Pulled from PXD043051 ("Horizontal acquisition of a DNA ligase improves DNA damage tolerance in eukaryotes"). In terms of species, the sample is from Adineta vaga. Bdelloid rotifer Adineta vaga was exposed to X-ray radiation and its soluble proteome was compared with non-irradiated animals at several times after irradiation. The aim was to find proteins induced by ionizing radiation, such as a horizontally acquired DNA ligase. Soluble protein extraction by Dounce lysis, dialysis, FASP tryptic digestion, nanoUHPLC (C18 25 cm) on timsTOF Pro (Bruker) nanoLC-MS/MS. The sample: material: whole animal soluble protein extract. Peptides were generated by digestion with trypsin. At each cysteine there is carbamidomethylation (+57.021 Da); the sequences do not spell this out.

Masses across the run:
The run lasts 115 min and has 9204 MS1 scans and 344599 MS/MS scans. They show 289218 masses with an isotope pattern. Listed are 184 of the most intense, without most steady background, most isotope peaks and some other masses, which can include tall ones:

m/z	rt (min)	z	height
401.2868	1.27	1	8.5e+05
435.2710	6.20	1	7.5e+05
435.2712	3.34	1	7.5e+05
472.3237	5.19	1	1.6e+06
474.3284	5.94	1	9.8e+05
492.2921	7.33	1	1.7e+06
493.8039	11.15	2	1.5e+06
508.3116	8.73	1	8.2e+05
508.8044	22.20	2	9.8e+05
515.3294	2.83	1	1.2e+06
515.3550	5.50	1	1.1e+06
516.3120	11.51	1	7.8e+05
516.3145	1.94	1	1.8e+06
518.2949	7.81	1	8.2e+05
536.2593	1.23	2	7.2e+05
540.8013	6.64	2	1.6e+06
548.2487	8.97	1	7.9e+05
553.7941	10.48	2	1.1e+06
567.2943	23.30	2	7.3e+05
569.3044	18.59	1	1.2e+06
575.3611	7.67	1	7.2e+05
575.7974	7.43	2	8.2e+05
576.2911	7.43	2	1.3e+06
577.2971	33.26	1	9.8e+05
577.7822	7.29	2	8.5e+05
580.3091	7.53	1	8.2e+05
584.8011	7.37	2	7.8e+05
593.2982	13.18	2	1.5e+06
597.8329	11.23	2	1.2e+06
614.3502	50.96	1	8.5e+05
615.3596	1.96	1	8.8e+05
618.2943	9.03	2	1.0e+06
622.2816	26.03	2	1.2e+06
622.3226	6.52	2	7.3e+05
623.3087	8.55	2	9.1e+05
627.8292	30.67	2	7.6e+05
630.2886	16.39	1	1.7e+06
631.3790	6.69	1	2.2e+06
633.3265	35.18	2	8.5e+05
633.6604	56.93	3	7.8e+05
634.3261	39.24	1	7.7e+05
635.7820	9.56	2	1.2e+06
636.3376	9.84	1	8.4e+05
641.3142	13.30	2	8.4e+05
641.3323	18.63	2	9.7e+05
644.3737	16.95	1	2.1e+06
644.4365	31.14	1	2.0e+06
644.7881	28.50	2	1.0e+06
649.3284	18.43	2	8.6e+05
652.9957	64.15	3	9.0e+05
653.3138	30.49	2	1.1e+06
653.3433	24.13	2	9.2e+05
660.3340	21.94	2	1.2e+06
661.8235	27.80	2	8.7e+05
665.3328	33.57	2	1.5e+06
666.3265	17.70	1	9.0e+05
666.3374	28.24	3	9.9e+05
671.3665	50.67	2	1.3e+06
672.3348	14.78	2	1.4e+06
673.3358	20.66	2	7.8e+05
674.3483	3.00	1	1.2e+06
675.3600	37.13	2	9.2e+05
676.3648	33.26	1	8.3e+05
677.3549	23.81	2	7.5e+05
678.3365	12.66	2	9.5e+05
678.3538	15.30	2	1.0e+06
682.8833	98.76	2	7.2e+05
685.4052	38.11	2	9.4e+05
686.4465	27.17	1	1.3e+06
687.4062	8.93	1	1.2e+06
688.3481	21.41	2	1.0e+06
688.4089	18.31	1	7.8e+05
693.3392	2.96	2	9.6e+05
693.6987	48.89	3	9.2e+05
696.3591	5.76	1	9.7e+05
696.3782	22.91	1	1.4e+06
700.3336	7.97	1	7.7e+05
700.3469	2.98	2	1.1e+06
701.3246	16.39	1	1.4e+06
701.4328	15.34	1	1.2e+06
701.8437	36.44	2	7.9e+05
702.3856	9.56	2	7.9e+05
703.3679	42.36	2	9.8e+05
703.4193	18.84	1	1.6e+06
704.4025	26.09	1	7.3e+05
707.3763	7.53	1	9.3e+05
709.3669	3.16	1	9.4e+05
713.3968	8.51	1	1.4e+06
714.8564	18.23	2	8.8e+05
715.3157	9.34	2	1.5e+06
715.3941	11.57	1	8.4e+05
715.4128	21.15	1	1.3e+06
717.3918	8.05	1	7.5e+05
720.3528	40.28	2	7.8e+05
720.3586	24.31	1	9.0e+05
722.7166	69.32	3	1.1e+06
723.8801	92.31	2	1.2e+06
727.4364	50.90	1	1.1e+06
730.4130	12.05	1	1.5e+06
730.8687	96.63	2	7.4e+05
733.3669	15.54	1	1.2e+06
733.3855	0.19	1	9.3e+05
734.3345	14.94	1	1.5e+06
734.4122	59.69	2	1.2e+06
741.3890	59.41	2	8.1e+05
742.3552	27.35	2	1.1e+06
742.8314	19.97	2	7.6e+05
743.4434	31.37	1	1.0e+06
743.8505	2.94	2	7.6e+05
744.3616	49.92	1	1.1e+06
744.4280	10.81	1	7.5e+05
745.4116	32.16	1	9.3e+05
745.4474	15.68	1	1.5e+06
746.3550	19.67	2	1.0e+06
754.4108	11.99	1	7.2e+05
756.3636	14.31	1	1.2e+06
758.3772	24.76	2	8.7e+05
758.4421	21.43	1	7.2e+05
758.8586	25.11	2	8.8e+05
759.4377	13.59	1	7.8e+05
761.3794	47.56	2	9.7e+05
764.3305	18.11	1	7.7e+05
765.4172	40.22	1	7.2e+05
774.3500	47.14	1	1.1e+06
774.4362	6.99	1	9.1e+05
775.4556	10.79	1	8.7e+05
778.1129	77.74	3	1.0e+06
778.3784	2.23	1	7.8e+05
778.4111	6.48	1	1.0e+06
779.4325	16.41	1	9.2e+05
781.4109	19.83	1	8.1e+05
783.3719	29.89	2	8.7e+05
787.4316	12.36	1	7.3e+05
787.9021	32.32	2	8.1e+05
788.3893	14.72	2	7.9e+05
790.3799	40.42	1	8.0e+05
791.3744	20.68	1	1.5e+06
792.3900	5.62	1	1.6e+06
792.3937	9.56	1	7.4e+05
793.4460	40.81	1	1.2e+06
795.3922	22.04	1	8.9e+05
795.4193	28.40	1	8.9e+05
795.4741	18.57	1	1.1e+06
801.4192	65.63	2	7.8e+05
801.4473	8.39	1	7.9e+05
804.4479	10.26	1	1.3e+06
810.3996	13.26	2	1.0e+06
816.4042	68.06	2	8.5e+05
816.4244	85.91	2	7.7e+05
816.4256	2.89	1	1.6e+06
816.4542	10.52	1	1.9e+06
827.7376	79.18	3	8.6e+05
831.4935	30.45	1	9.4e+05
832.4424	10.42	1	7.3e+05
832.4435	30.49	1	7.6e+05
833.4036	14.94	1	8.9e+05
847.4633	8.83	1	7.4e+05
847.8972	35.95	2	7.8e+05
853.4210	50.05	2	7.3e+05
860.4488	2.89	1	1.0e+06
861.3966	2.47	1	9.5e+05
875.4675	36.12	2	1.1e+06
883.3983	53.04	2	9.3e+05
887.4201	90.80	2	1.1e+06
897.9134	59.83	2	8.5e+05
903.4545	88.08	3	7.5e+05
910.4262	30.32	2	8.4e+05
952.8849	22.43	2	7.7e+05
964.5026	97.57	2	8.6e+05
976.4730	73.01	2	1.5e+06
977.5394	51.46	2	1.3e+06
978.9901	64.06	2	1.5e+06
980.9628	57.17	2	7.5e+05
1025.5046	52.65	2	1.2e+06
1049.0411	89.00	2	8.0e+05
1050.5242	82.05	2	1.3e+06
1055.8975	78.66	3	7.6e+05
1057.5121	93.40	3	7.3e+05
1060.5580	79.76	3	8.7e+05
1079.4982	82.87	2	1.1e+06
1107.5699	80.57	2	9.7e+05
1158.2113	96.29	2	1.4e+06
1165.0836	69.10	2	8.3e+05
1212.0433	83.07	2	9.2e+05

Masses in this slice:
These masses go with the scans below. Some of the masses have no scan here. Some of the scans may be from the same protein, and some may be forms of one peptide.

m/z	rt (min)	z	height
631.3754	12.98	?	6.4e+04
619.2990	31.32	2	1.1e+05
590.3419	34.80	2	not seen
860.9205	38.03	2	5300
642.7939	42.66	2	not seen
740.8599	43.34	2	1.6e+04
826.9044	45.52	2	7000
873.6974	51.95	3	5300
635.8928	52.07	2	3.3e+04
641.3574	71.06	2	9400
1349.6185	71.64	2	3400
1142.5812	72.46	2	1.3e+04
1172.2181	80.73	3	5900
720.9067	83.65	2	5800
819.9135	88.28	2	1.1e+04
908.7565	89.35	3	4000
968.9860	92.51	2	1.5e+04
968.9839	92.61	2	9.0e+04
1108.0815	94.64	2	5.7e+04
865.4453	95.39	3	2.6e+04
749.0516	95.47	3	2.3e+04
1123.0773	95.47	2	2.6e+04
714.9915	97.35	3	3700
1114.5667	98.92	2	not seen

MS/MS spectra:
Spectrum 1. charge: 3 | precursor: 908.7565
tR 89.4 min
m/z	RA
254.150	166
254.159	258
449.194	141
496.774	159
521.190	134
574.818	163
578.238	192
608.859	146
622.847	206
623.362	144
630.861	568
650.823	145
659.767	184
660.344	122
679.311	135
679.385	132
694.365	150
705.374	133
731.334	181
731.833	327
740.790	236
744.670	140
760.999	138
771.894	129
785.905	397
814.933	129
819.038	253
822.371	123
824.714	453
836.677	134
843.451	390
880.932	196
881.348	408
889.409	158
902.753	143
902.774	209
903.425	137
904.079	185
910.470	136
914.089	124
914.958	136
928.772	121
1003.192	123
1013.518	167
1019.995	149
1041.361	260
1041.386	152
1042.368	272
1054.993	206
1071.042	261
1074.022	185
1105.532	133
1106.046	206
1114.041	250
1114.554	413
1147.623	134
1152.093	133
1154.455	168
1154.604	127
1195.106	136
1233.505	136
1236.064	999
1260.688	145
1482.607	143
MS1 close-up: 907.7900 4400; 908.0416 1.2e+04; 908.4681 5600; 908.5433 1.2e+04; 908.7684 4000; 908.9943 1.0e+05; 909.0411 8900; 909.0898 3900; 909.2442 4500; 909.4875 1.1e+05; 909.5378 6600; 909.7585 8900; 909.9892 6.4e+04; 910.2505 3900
Annotated peaks:
254.150  b3
449.194  y3
521.190  y8++
578.238  y4
622.847  b12++
740.790  y11++
785.905  b14++
881.348  y7
902.753  precursor-H2O+++
1041.361  y8
1042.368  y8 13C
1074.022  b19++
1154.455  y9
1236.064  y20++
Matches:
#1 GPVPTAAITHWLYYLCSTDECNR [0.80]

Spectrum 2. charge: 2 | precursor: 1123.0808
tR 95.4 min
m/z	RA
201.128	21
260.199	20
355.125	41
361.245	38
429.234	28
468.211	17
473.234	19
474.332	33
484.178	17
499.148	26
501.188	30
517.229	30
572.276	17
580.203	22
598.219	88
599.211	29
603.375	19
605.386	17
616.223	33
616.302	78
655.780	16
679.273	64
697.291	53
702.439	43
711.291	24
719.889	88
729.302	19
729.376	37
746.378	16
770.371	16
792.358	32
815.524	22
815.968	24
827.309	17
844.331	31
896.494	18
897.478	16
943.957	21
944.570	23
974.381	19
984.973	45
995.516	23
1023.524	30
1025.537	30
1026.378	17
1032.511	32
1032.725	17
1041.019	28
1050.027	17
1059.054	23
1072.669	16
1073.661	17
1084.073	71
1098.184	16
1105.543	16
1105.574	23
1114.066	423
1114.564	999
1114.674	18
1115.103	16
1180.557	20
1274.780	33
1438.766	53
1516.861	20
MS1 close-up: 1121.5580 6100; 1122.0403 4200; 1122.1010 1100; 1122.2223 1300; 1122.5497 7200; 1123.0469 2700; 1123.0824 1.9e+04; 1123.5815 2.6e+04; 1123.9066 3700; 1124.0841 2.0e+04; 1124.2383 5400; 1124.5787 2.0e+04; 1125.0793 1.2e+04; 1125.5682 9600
Annotated peaks:
260.199  y2
355.125  b4-NH3
361.245  y3
474.332  y4
501.188  b5
598.219  b6-H2O
603.375  y5
616.223  b6
702.439  y6
711.291  b7-H2O
729.302  b7
815.524  y7
827.309  b8-NH3
844.331  b8
944.570  y8
984.973  b18-NH3++
1023.524  y18++
1041.019  b19-H2O++
1050.027  b19++
1059.054  y19++
1072.669  y9
1114.066  precursor-H2O++
1114.564  precursor-NH3++
1516.861  y13
Matches:
#1 QAGDEDLDESIKELVEITLK [0.99]

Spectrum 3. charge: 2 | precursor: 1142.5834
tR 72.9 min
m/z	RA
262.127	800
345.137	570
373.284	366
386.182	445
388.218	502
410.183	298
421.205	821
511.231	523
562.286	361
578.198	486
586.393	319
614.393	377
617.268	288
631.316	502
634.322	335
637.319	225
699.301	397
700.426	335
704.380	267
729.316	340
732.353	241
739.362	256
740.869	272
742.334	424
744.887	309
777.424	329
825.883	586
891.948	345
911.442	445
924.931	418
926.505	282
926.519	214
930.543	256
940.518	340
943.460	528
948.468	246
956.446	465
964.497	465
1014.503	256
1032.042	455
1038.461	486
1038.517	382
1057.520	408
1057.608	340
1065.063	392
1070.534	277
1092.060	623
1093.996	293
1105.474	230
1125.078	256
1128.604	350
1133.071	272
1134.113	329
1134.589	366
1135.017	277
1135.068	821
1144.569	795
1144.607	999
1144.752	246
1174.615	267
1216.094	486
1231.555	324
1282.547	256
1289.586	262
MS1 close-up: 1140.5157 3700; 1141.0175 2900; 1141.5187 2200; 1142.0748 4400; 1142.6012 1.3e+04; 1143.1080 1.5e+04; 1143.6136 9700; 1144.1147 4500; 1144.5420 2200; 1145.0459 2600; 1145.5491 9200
Annotated peaks: none made
Matches: not identified

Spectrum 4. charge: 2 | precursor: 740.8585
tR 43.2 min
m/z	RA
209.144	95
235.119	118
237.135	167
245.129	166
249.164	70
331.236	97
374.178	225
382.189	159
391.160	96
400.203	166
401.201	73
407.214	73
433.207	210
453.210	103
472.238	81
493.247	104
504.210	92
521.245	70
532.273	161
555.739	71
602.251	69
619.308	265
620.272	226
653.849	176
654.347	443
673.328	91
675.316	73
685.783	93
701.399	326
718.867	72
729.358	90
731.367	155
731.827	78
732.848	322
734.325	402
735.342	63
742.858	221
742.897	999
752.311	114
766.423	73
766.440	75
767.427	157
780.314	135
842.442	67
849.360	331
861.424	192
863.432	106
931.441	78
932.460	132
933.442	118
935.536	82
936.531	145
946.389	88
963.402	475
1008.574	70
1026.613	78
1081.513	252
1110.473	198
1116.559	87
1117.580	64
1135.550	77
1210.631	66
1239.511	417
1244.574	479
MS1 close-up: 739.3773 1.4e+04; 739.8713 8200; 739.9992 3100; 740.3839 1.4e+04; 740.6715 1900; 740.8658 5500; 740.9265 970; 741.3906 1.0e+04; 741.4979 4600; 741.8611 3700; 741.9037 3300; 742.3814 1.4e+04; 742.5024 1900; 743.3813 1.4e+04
Annotated peaks:
209.144  a2
237.135  b2
331.236  y3
382.189  b3-H2O
400.203  b3
602.251  b10-H2O++
620.272  b5
701.399  y6
780.314  b6
861.424  y7
946.389  b8-H2O
1081.513  y9
1244.574  y10
Matches:
#1 HVYGYCPSWALK [0.90]

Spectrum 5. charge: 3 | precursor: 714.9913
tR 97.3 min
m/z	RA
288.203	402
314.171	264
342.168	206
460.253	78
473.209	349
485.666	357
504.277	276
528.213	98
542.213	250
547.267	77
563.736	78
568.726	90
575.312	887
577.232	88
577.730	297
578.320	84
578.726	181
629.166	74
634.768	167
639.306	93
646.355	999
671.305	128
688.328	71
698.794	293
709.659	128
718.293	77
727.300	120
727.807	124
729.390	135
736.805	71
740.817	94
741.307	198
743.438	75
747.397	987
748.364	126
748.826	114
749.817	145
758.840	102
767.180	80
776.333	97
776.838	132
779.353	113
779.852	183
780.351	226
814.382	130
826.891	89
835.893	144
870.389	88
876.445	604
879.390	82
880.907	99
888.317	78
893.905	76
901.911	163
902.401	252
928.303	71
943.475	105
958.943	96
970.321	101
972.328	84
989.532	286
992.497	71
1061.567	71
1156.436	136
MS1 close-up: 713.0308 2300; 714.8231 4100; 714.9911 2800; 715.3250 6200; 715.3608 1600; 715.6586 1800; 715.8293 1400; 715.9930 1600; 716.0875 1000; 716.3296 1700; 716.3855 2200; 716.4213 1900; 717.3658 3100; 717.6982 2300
Annotated peaks: none made
Matches: no peptide assigned

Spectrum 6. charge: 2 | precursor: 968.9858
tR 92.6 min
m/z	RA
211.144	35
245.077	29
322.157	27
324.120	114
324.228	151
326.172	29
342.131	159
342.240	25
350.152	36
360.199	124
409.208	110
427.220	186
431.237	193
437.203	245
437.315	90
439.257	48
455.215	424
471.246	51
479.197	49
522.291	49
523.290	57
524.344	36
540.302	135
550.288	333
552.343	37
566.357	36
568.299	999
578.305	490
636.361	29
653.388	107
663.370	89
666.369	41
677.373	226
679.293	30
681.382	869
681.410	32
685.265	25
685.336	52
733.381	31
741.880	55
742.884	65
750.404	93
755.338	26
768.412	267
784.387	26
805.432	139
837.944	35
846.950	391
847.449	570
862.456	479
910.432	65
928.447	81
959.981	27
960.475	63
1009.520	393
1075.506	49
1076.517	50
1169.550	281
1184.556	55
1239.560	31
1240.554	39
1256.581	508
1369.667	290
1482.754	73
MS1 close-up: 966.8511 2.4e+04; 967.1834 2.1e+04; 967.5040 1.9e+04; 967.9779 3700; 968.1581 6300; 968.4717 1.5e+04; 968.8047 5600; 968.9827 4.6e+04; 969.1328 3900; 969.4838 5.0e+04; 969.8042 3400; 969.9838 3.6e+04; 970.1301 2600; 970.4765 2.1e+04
Annotated peaks:
211.144  internal PL
245.077  b2
324.120  b3-H2O
324.228  internal PLL
326.172  internal DPL
342.131  b3
360.199  y3
427.220  a4
431.237  y4
437.203  b4-H2O
437.315  internal PLLL
439.257  internal DPLL
455.215  b4
524.344  internal PLLLS
540.302  a5
550.288  b5-H2O
568.299  b5
578.305  y5
653.388  a6
663.370  b6-H2O
677.373  y6
681.382  b6
685.336  y12++
741.880  y13++
750.404  b7-H2O
768.412  b7
805.432  y7
837.944  y15-H2O++
846.950  y15++
847.449  y15++ 13C
862.456  y8
910.432  b8-H2O
928.447  b8
959.981  precursor-H2O++
960.475  precursor-NH3++
1009.520  y9
1075.506  b9
1076.517  b9 13C
1169.550  y10
1239.560  y11-NH3
1240.554  y11-NH3 13C
1256.581  y11
1369.667  y12
1482.754  y13
Matches:
#1 EDPLLLSCFGQVFANAR [0.99]

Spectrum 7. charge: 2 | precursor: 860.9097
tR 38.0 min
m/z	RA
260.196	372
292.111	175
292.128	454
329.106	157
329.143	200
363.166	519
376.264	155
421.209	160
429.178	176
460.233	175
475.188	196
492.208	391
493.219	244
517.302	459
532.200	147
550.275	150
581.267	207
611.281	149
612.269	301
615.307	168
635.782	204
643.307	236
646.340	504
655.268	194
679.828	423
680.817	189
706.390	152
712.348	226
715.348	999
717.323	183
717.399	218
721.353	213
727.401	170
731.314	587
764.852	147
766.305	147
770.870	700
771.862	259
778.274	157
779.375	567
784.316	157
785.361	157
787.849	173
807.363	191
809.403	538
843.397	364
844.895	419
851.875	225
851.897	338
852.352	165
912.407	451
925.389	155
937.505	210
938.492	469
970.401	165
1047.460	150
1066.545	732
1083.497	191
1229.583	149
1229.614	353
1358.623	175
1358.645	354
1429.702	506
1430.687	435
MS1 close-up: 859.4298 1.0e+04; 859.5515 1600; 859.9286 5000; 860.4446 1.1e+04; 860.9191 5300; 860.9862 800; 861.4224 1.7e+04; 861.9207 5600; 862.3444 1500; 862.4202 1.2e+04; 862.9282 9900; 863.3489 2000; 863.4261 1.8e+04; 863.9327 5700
Annotated peaks:
260.196  y2
292.128  b2
329.143  internal QAE
363.166  b3
421.209  internal YEK
475.188  b4-NH3
492.208  b4
517.302  y4
615.307  y9++
646.340  y5
655.268  b5
679.828  y10++
715.348  y11++
731.314  b11++
766.305  b6-H2O
770.870  y12-NH3++
779.375  y12++
784.316  b6
787.849  b12++
809.403  y6
851.897  precursor-H2O++
912.407  b7
937.505  y7
1066.545  y8
1229.614  y9
1358.645  y10
1429.702  y11
Matches:
#1 YQAEYEKYEQELK [0.75]

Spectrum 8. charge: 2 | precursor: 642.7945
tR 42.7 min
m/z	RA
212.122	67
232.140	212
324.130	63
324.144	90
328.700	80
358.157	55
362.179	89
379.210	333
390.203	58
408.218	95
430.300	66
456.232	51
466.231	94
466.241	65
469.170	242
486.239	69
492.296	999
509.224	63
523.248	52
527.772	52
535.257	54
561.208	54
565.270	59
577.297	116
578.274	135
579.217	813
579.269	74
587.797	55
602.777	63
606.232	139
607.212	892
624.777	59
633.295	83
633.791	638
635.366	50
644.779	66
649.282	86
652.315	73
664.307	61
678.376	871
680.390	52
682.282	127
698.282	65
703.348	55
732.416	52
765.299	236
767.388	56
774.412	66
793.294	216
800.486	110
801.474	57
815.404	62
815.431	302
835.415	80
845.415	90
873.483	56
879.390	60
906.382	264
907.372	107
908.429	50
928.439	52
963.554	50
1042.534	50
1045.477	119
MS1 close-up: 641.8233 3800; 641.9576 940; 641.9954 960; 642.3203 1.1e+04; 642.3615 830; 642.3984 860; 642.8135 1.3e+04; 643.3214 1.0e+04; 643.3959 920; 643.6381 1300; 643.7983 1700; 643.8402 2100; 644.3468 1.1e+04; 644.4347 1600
Annotated peaks:
232.140  y2
324.144  internal HW
362.179  y3-NH3
379.210  y3
408.218  y6++
492.296  y4
523.248  y8++
578.274  y9-H2O++
579.217  a5
607.212  b5
633.791  precursor-H2O++
678.376  y5
765.299  a6
793.294  b6
815.431  y6
906.382  b7
1045.477  y8
Matches:
#1 [-17.0265]-QQDDHWLFGR [0.99]

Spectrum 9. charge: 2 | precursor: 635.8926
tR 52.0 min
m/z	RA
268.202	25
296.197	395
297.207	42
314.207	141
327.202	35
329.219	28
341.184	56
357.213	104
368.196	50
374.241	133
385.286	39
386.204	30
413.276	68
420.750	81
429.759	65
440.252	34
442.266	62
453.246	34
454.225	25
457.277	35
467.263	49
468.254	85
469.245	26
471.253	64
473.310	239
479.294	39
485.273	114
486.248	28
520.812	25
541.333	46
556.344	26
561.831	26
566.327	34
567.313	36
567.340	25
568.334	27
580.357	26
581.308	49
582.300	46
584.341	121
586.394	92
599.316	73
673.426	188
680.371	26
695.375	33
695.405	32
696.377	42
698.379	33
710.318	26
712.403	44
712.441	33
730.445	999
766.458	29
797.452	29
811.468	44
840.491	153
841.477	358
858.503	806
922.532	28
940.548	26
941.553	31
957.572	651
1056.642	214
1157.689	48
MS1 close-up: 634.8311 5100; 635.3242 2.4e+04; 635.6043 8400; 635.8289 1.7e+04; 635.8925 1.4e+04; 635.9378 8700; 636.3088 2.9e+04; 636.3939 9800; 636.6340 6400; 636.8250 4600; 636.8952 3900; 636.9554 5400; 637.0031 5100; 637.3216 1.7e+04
Annotated peaks:
296.197  b3-H2O
314.207  b3
327.202  internal VVQ
357.213  y3-NH3
374.241  y3
386.204  internal QGSI
413.276  b4
420.750  y8-H2O++
429.759  y8++
473.310  y4
479.294  y9++
541.333  b5
586.394  y5
673.426  y6
712.441  y7-H2O
730.445  y7
840.491  y8-H2O
841.477  y8-NH3
858.503  y8
940.548  y9-NH3
941.553  y9-NH3 13C
957.572  y9
1056.642  y10
1157.689  y11
Matches:
#1 LTVVQGSIVNIK [0.99]

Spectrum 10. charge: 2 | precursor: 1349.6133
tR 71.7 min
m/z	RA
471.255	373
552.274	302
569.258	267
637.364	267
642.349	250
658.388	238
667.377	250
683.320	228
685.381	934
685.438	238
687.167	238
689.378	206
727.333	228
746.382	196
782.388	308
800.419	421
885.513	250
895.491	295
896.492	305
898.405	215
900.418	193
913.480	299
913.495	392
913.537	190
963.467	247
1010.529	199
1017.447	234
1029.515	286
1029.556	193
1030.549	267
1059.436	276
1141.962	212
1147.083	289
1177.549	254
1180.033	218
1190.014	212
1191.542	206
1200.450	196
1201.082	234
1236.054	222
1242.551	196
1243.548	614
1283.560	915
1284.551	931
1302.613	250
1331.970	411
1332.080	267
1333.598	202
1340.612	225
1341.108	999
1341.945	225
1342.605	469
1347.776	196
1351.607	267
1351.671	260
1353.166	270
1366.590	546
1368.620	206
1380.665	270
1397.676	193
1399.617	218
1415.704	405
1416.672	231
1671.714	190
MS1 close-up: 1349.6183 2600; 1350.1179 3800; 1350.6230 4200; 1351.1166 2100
Annotated peaks:
471.255  b4
552.274  y4
667.377  b6-H2O
683.320  y5
685.381  b6
800.419  b7
895.491  b8-H2O
896.492  b8-H2O 13C
898.405  y7
913.495  b8
1010.529  b9-H2O
1242.551  y20++
1283.560  y10
1302.613  b11
1340.612  precursor-H2O++
1341.108  precursor-NH3++
1397.676  b12-H2O
1415.704  b12
Matches:
#1 TIQQTLDIDCNLPQCNTMDYVR [0.90]

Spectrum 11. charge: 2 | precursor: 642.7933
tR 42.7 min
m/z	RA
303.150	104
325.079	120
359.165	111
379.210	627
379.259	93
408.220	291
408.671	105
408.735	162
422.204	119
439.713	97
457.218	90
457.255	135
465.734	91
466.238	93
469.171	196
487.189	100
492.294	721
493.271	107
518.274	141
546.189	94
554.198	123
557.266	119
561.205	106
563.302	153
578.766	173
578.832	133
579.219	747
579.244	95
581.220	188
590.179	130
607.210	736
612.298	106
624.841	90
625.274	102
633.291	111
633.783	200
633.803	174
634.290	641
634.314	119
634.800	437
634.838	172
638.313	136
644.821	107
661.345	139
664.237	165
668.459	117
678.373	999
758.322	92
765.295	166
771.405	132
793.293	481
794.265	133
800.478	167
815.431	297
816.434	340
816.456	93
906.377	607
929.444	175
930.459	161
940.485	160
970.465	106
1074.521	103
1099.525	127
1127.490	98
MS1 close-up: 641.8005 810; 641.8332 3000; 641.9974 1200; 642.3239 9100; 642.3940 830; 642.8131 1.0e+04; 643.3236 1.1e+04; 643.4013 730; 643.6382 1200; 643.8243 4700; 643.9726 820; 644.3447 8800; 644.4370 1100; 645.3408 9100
Same precursor as scan 8 and at about the same time. Recurring here: scan 8's b5, b6, b7, y3, y4, y5, y6 and y6++.
Annotated peaks:
379.210  y3
408.220  y6++
457.218  y7-NH3++
465.734  y7++
466.238  y7++ 13C
492.294  y4
554.198  internal DDHW
578.766  y9-NH3++
579.219  a5
590.179  b5-NH3
607.210  b5
633.783  precursor-H2O++
661.345  y5-NH3
678.373  y5
765.295  a6
793.293  b6
815.431  y6
906.377  b7
930.459  y7
Matches:
#1 [-17.0265]-QQDDHWLFGR [0.99]

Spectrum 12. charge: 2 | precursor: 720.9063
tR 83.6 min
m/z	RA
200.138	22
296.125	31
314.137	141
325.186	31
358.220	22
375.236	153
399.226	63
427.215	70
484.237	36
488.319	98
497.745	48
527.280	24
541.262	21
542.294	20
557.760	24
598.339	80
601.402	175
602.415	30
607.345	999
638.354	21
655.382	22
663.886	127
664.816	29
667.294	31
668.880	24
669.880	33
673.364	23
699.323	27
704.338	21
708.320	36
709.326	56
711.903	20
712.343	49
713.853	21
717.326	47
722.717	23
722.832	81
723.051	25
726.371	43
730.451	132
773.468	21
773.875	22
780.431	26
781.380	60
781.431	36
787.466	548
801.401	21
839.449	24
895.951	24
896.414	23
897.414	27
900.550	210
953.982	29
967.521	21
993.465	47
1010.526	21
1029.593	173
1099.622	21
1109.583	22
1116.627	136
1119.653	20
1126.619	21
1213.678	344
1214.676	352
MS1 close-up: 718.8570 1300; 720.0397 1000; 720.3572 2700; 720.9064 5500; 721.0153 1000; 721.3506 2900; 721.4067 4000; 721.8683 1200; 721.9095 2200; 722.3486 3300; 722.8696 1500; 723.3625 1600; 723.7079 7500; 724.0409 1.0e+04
Annotated peaks:
200.138  a2
296.125  internal PSE-H2O
314.137  internal PSE
325.186  b3
375.236  y3
427.215  internal LPSE
484.237  internal PSEIG
488.319  y4
541.262  b5
598.339  y11-H2O++
601.402  y5
607.345  y11++
663.886  y12++
711.903  precursor-H2O++
730.451  y6
787.466  y7
900.550  y8
1029.593  y9
1116.627  y10
1213.678  y11
1214.676  y11 13C
Matches:
#1 NLPSEIGELISLR [0.99]

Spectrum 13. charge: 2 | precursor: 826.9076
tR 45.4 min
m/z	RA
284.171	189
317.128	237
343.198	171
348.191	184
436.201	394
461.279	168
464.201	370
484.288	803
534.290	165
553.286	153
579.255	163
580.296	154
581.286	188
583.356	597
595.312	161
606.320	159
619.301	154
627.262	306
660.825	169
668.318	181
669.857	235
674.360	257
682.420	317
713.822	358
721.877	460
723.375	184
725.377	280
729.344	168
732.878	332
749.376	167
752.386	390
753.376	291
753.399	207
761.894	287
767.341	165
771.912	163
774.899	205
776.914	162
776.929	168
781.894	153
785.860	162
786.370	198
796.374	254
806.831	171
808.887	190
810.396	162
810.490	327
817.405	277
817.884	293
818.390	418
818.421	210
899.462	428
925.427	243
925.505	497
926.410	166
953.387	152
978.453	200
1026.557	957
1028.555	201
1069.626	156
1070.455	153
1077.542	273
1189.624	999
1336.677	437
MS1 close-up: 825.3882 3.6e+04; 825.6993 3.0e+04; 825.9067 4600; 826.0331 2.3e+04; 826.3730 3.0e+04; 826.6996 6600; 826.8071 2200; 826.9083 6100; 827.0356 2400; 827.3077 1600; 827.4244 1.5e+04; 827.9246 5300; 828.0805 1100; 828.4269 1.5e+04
Annotated peaks:
284.171  y2
317.128  b3
436.201  a4
464.201  b4
484.288  y4
583.356  y5
595.312  y10++
627.262  b5
682.420  y6
732.878  y12++
752.386  y13-H2O++
810.490  y7
818.390  precursor-NH3++
925.505  y8
953.387  b8-H2O
1026.557  y9
1070.455  b9
1189.624  y10
1336.677  y11
Matches:
#1 MGQFYTDQVVSIHK [0.99]

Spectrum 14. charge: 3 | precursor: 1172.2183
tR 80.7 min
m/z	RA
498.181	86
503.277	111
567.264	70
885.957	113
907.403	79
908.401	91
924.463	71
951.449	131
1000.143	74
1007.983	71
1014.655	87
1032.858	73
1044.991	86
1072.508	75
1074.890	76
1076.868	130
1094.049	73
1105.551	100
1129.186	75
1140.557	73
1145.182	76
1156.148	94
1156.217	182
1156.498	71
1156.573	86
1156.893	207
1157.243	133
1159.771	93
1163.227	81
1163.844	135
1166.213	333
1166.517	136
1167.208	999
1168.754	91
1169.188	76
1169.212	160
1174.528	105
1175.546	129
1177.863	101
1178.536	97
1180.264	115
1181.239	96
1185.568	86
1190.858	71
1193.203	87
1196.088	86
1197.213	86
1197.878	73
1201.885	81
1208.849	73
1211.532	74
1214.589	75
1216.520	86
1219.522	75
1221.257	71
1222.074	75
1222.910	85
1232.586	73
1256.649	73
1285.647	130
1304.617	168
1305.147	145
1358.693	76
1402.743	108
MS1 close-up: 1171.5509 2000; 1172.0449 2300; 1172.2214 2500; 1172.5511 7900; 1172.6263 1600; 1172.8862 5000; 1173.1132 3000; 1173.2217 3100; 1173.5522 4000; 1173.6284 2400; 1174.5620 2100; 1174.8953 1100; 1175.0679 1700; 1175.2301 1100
Annotated peaks: none made
Matches: no confident match

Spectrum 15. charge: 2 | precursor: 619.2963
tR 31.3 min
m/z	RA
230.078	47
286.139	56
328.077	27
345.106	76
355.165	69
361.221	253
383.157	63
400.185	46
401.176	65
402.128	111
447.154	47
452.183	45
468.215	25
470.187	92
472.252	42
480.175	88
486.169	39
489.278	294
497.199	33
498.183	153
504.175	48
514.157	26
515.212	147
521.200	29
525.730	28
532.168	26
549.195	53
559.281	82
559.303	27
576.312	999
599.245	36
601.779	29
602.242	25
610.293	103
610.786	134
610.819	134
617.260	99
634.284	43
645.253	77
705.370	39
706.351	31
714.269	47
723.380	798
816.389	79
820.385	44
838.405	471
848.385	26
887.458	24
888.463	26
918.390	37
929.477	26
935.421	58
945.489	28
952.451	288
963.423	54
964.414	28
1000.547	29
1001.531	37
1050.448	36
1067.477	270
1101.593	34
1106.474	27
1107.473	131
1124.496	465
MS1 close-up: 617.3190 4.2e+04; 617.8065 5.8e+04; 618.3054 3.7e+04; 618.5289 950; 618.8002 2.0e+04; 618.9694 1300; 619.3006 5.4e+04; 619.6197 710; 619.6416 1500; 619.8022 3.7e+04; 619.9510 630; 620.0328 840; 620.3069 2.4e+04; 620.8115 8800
Annotated peaks:
230.078  internal DN
286.139  b3
345.106  internal DND
361.221  y3
383.157  b4-NH3
400.185  b4
402.128  internal GDND
468.215  y8-NH3++
472.252  y4-NH3
489.278  y4
497.199  b5-H2O
498.183  b5-NH3
515.212  b5
525.730  y9-NH3++
559.281  y5-NH3
576.312  y5
610.293  precursor-H2O++
610.786  precursor-NH3++
645.253  b6-NH3
705.370  y6-H2O
706.351  y6-NH3
723.380  y6
838.405  y7
935.421  y8-NH3
952.451  y8
964.414  b9
1050.448  y9-NH3
1067.477  y9
1107.473  y10-NH3
1124.496  y10
Matches:
#1 LGDNDFSQSVR [0.99]

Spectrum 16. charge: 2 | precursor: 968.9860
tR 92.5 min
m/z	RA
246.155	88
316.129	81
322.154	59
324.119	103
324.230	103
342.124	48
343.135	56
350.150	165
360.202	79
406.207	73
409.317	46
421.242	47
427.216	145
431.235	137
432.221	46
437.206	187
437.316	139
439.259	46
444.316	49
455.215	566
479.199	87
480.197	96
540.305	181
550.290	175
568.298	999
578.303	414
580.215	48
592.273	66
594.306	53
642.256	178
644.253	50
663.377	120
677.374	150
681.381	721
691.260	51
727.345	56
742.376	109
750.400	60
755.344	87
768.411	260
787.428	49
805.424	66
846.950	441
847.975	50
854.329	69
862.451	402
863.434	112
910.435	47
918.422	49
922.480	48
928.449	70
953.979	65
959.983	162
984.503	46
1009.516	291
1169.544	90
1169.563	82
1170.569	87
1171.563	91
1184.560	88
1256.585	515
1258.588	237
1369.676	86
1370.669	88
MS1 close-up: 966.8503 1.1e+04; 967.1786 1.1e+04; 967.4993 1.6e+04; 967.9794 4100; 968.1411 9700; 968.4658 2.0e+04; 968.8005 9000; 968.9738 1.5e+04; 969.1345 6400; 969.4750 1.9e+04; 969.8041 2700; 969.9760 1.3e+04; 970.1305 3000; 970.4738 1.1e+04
Same precursor as scan 6 and at about the same time. Shared peaks include scan 6's y6, y7, y8, y9, y10, y11, y12 and y15++.
Annotated peaks:
246.155  y2
324.119  b3-H2O
324.230  internal PLL
342.124  b3
360.202  y3
427.216  a4
431.235  y4
432.221  internal FGQV
437.206  b4-H2O
455.215  b4
540.305  a5
550.290  b5-H2O
568.298  b5
578.303  y5
663.377  b6-H2O
677.374  y6
681.381  b6
750.400  b7-H2O
768.411  b7
805.424  y7
846.950  y15++
862.451  y8
910.435  b8-H2O
928.449  b8
959.983  precursor-H2O++
1009.516  y9
1169.544  y10
1256.585  y11
1369.676  y12
1370.669  y12 13C
Matches:
#1 EDPLLLSCFGQVFANAR [0.99]

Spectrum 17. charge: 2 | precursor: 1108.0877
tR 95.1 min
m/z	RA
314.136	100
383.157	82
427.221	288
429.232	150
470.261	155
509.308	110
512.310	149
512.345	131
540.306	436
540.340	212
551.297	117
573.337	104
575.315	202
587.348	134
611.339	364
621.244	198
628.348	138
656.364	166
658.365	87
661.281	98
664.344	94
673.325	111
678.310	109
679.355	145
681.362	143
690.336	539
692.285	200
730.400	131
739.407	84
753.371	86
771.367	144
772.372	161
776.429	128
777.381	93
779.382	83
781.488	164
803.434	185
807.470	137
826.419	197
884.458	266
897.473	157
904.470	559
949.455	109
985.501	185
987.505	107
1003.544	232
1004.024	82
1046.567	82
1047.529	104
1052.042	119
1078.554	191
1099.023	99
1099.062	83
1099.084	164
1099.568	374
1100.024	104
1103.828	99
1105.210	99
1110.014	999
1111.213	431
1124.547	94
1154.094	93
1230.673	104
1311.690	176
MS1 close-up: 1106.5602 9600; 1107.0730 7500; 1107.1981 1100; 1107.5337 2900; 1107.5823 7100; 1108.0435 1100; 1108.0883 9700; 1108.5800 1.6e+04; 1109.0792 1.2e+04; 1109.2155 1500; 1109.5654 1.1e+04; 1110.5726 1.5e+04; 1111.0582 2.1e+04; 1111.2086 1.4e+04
Annotated peaks:
314.136  internal PSE
427.221  b4
429.232  internal VTLD
512.310  a5
540.306  b5
575.315  y5
611.339  b6
673.325  y6-NH3
690.336  y6
753.371  b7-H2O
771.367  b7
803.434  y7
884.458  b8
904.470  y8
985.501  b9
1003.544  y9
1099.084  precursor-H2O++
1099.568  precursor-NH3++
1230.673  y11
1311.690  b12
Matches:
#1 LPSEIACLTNLVTLDLSNNK [0.70]
#2 LPSEIACLTNLVTLDISNNK [0.30]
I/L variants: identical fragment masses.

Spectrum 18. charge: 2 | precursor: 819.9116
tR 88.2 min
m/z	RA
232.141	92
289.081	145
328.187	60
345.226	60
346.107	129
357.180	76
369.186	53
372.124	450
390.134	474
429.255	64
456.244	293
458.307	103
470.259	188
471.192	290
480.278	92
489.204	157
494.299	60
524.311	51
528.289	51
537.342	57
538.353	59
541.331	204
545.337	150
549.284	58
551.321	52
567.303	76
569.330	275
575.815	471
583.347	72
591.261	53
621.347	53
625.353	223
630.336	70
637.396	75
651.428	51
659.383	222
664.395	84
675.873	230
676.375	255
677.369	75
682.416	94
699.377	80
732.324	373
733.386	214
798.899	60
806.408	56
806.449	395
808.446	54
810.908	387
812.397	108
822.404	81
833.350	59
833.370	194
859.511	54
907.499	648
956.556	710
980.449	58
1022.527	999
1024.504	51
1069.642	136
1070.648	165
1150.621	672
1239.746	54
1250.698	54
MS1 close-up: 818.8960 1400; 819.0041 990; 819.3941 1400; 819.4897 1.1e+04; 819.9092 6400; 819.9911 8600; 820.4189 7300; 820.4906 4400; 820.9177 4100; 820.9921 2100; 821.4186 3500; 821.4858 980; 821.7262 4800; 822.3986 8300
Annotated peaks:
357.180  internal ENI
567.303  y9-NH3++
575.815  y9++
659.383  y5
806.449  y6
810.908  precursor-H2O++
833.370  b8
980.449  b9
1022.527  y8
1150.621  y9
Matches:
#1 GQGVM[+15.9949]KSEFENIRK [0.30]
Likely also present: LVDAGIIPVLVQLCK, 2+, precursor 819.49. Ions: b3 328.187, b5 456.244, b6 569.330, b7 682.416, y7 859.511, y8 956.556, y9 1069.642, y11 1239.746

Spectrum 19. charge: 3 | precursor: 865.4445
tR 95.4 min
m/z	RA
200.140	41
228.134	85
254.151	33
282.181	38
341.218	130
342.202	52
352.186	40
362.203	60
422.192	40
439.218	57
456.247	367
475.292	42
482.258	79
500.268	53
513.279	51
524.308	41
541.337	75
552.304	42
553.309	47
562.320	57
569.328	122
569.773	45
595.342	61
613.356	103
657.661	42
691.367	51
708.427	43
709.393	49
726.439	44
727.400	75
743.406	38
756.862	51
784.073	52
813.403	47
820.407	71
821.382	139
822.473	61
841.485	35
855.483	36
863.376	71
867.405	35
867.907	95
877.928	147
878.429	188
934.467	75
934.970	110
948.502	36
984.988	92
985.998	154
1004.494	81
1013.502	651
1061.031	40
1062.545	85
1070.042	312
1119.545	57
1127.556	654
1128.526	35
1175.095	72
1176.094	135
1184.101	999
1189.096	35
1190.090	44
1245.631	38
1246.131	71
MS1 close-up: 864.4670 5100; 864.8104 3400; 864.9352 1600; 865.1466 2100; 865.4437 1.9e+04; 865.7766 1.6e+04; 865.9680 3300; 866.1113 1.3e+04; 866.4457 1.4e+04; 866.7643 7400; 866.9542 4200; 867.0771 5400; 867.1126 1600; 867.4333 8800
Annotated peaks:
200.140  a2
228.134  b2
341.218  b3
1061.031  b19++
1127.556  y20++
1175.095  y21-H2O++
1184.101  y21++
Matches:
#1 QVLNNGLPVWGHSSTRYNPVNNK [0.30]

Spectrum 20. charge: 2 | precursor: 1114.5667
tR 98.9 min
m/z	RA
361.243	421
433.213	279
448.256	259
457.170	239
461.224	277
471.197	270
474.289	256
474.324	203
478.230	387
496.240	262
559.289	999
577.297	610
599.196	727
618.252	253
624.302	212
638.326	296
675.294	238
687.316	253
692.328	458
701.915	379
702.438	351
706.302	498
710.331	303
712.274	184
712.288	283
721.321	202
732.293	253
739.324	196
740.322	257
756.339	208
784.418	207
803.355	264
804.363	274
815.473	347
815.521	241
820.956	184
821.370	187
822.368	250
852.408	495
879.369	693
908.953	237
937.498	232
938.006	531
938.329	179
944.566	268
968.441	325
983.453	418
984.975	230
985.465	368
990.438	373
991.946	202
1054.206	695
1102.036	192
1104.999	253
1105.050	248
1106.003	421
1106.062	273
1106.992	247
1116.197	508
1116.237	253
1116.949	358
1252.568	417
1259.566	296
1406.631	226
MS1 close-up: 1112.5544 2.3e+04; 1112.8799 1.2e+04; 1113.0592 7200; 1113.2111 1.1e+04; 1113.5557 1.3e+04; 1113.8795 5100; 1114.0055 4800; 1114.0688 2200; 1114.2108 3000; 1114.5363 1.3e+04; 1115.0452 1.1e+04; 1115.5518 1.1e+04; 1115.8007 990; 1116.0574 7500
Compared with scan 2, this peptide measures about 17.03 Da lighter. Shared peaks include scan 2's y3, y4, y6, y7 and y8. Moved by the same mass: that scan's b6 to 599.196, b7 to 712.274.
Annotated peaks:
361.243  y3
474.324  y4
599.196  b6
702.438  y6
712.274  b7
804.363  b15-H2O++
815.473  y14++
815.521  y7
937.498  y16++
938.329  b9-H2O
944.566  y8
984.975  b18++
1106.062  precursor-NH3++
Matches:
#1 [-17.0265]-QAGDEDLDESIKELVEITLK [0.90]

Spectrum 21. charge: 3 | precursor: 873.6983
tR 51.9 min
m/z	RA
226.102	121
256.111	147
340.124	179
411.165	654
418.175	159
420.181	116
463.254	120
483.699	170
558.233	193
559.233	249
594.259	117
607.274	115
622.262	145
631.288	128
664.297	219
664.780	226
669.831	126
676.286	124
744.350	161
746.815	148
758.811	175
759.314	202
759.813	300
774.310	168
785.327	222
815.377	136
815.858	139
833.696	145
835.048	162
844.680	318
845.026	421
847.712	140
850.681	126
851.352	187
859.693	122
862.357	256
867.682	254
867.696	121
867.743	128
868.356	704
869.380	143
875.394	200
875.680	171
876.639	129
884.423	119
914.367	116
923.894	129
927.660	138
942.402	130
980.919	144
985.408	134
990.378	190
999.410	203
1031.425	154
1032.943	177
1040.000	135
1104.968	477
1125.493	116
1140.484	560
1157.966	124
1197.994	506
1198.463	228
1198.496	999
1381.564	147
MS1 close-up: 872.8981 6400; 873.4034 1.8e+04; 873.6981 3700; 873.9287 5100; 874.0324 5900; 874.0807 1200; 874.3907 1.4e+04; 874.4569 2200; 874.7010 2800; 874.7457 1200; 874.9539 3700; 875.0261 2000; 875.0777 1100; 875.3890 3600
Annotated peaks: none made
Matches: unidentified

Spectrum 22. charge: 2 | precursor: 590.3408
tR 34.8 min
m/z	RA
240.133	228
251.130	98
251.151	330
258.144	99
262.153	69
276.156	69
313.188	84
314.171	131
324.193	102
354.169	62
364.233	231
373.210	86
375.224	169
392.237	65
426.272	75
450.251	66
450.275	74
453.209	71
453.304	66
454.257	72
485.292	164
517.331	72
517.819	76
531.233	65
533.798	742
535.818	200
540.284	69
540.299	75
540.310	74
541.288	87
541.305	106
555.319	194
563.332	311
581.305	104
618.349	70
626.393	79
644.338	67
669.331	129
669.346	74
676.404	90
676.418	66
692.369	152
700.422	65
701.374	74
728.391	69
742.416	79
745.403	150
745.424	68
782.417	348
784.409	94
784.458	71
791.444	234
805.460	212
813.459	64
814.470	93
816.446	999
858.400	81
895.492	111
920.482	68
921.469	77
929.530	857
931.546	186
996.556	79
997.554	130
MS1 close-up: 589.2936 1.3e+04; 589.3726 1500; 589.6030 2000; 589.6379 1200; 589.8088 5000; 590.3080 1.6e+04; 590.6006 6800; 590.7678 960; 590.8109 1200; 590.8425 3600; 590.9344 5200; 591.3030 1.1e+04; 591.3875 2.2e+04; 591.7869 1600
Annotated peaks:
251.151  b2
258.144  y2-H2O
276.156  y2
313.188  internal LAQ
364.233  b3
373.210  y6++
375.224  y3
426.272  internal LAQL
533.798  y9++
563.332  b5
676.418  b6
728.391  y6-NH3
745.403  y6
805.460  b7
816.446  y7
929.530  y8
Matches:
#1 IHLAQLEVEK [0.99]

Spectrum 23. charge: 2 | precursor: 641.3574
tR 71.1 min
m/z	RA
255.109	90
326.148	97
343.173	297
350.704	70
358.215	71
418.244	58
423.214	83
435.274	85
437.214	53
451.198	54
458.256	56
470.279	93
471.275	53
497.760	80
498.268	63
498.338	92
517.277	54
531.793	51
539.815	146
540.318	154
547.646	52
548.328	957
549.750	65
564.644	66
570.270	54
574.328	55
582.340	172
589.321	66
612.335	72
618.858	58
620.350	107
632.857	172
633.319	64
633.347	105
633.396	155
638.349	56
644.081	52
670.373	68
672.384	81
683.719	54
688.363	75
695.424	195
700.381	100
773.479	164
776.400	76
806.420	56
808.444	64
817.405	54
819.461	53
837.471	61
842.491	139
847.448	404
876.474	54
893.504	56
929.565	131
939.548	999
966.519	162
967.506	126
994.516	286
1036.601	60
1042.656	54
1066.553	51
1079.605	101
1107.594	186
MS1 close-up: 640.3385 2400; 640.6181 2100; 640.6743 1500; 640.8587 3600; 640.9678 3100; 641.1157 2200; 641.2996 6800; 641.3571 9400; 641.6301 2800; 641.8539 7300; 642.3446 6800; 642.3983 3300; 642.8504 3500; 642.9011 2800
Annotated peaks:
326.148  b3-NH3
343.173  b3
358.215  internal PFL
418.244  y3-NH3
435.274  y3
470.279  y7++
497.760  b8++
539.815  y8-NH3++
540.318  y8-NH3++ 13C
548.328  y8++
570.270  b5-NH3
582.340  y4
672.384  a6
695.424  y5
700.381  b6
842.491  y6
847.448  b7
939.548  y7
966.519  a8
994.516  b8
1079.605  a9
1107.594  b9
Matches:
#1 ADRPFLFFIR [0.99]

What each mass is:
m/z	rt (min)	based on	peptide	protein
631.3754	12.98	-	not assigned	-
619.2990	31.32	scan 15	LGDNDFSQSVR	EF-hand domain-containing protein (A0A813N5B6)
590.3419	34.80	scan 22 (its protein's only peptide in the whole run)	IHLAQLEVEK	DNA damage-inducible protein 1 (A0A815NC79) (rests on one peptide)
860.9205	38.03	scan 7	YQAEYEKYEQELK (uncertain)	-
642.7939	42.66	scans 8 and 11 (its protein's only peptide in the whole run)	[-17.0265]-QQDDHWLFGR	Intersectin-1 (A0A814KTF3) (rests on one peptide)
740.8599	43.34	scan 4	HVYGYCPSWALK	poly(A)-specific ribonuclease (A0A813MGD5)
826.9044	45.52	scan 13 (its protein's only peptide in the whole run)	MGQFYTDQVVSIHK	Macro domain-containing protein (A0A814HM81) (rests on one peptide)
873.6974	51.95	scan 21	not assigned	-
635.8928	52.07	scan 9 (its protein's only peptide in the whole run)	LTVVQGSIVNIK	Histone H2A (A0A818LLZ0) (rests on one peptide)
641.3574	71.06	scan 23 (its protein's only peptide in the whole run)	ADRPFLFFIR	Serpin domain-containing protein (A0A814DGY8) (rests on one peptide)
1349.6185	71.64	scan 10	TIQQTLDIDCNLPQCNTMDYVR	Uncharacterized protein (A0A815TSS2)
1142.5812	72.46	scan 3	not assigned	-
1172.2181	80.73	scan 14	not assigned	-
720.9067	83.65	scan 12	NLPSEIGELISLR	poly(A)-specific ribonuclease (A0A813MGD5)
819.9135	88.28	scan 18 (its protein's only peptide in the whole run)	GQGVM[+15.9949]KSEFENIRK (only a guess)	NAD(P)(+)--arginine ADP-ribosyltransferase (A0A815TQZ7), if the peptide is right (rests on one peptide)
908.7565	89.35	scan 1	GPVPTAAITHWLYYLCSTDECNR (uncertain)	Uncharacterized protein (A0A815TSS2), if the peptide is right
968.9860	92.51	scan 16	EDPLLLSCFGQVFANAR	EF-hand domain-containing protein (A0A813N5B6)
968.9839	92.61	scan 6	EDPLLLSCFGQVFANAR	EF-hand domain-containing protein (A0A813N5B6)
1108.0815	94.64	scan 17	LPSEIACLTNLVTLDLSNNK (I or L uncertain)	poly(A)-specific ribonuclease (A0A813MGD5)
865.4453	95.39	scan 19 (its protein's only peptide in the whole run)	QVLNNGLPVWGHSSTRYNPVNNK (only a guess)	Phospholipid/glycerol acyltransferase domain-containing protein (A0A814ZY93), if the peptide is right (rests on one peptide)
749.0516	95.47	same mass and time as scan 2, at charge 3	QAGDEDLDESIKELVEITLK	EF-hand domain-containing protein (A0A813N5B6)
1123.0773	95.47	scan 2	QAGDEDLDESIKELVEITLK	EF-hand domain-containing protein (A0A813N5B6)
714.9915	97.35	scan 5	not assigned	-
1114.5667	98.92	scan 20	[-17.0265]-QAGDEDLDESIKELVEITLK	EF-hand domain-containing protein (A0A813N5B6)

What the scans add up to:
- Scans 2, 6, 15, 16 and 20: 3 peptides of EF-hand domain-containing protein (EDS130_LOCUS1250, A0A813N5B6, Adineta ricciae). These scans cover residues 176-195 and 205-232 of its 265 residues.
- Scans 4, 12 and 17: 3 peptides of poly(A)-specific ribonuclease (EDS130_LOCUS146, A0A813MGD5, Adineta ricciae). These scans cover residues 104-123, 126-138 and 545-556 of its 918 residues.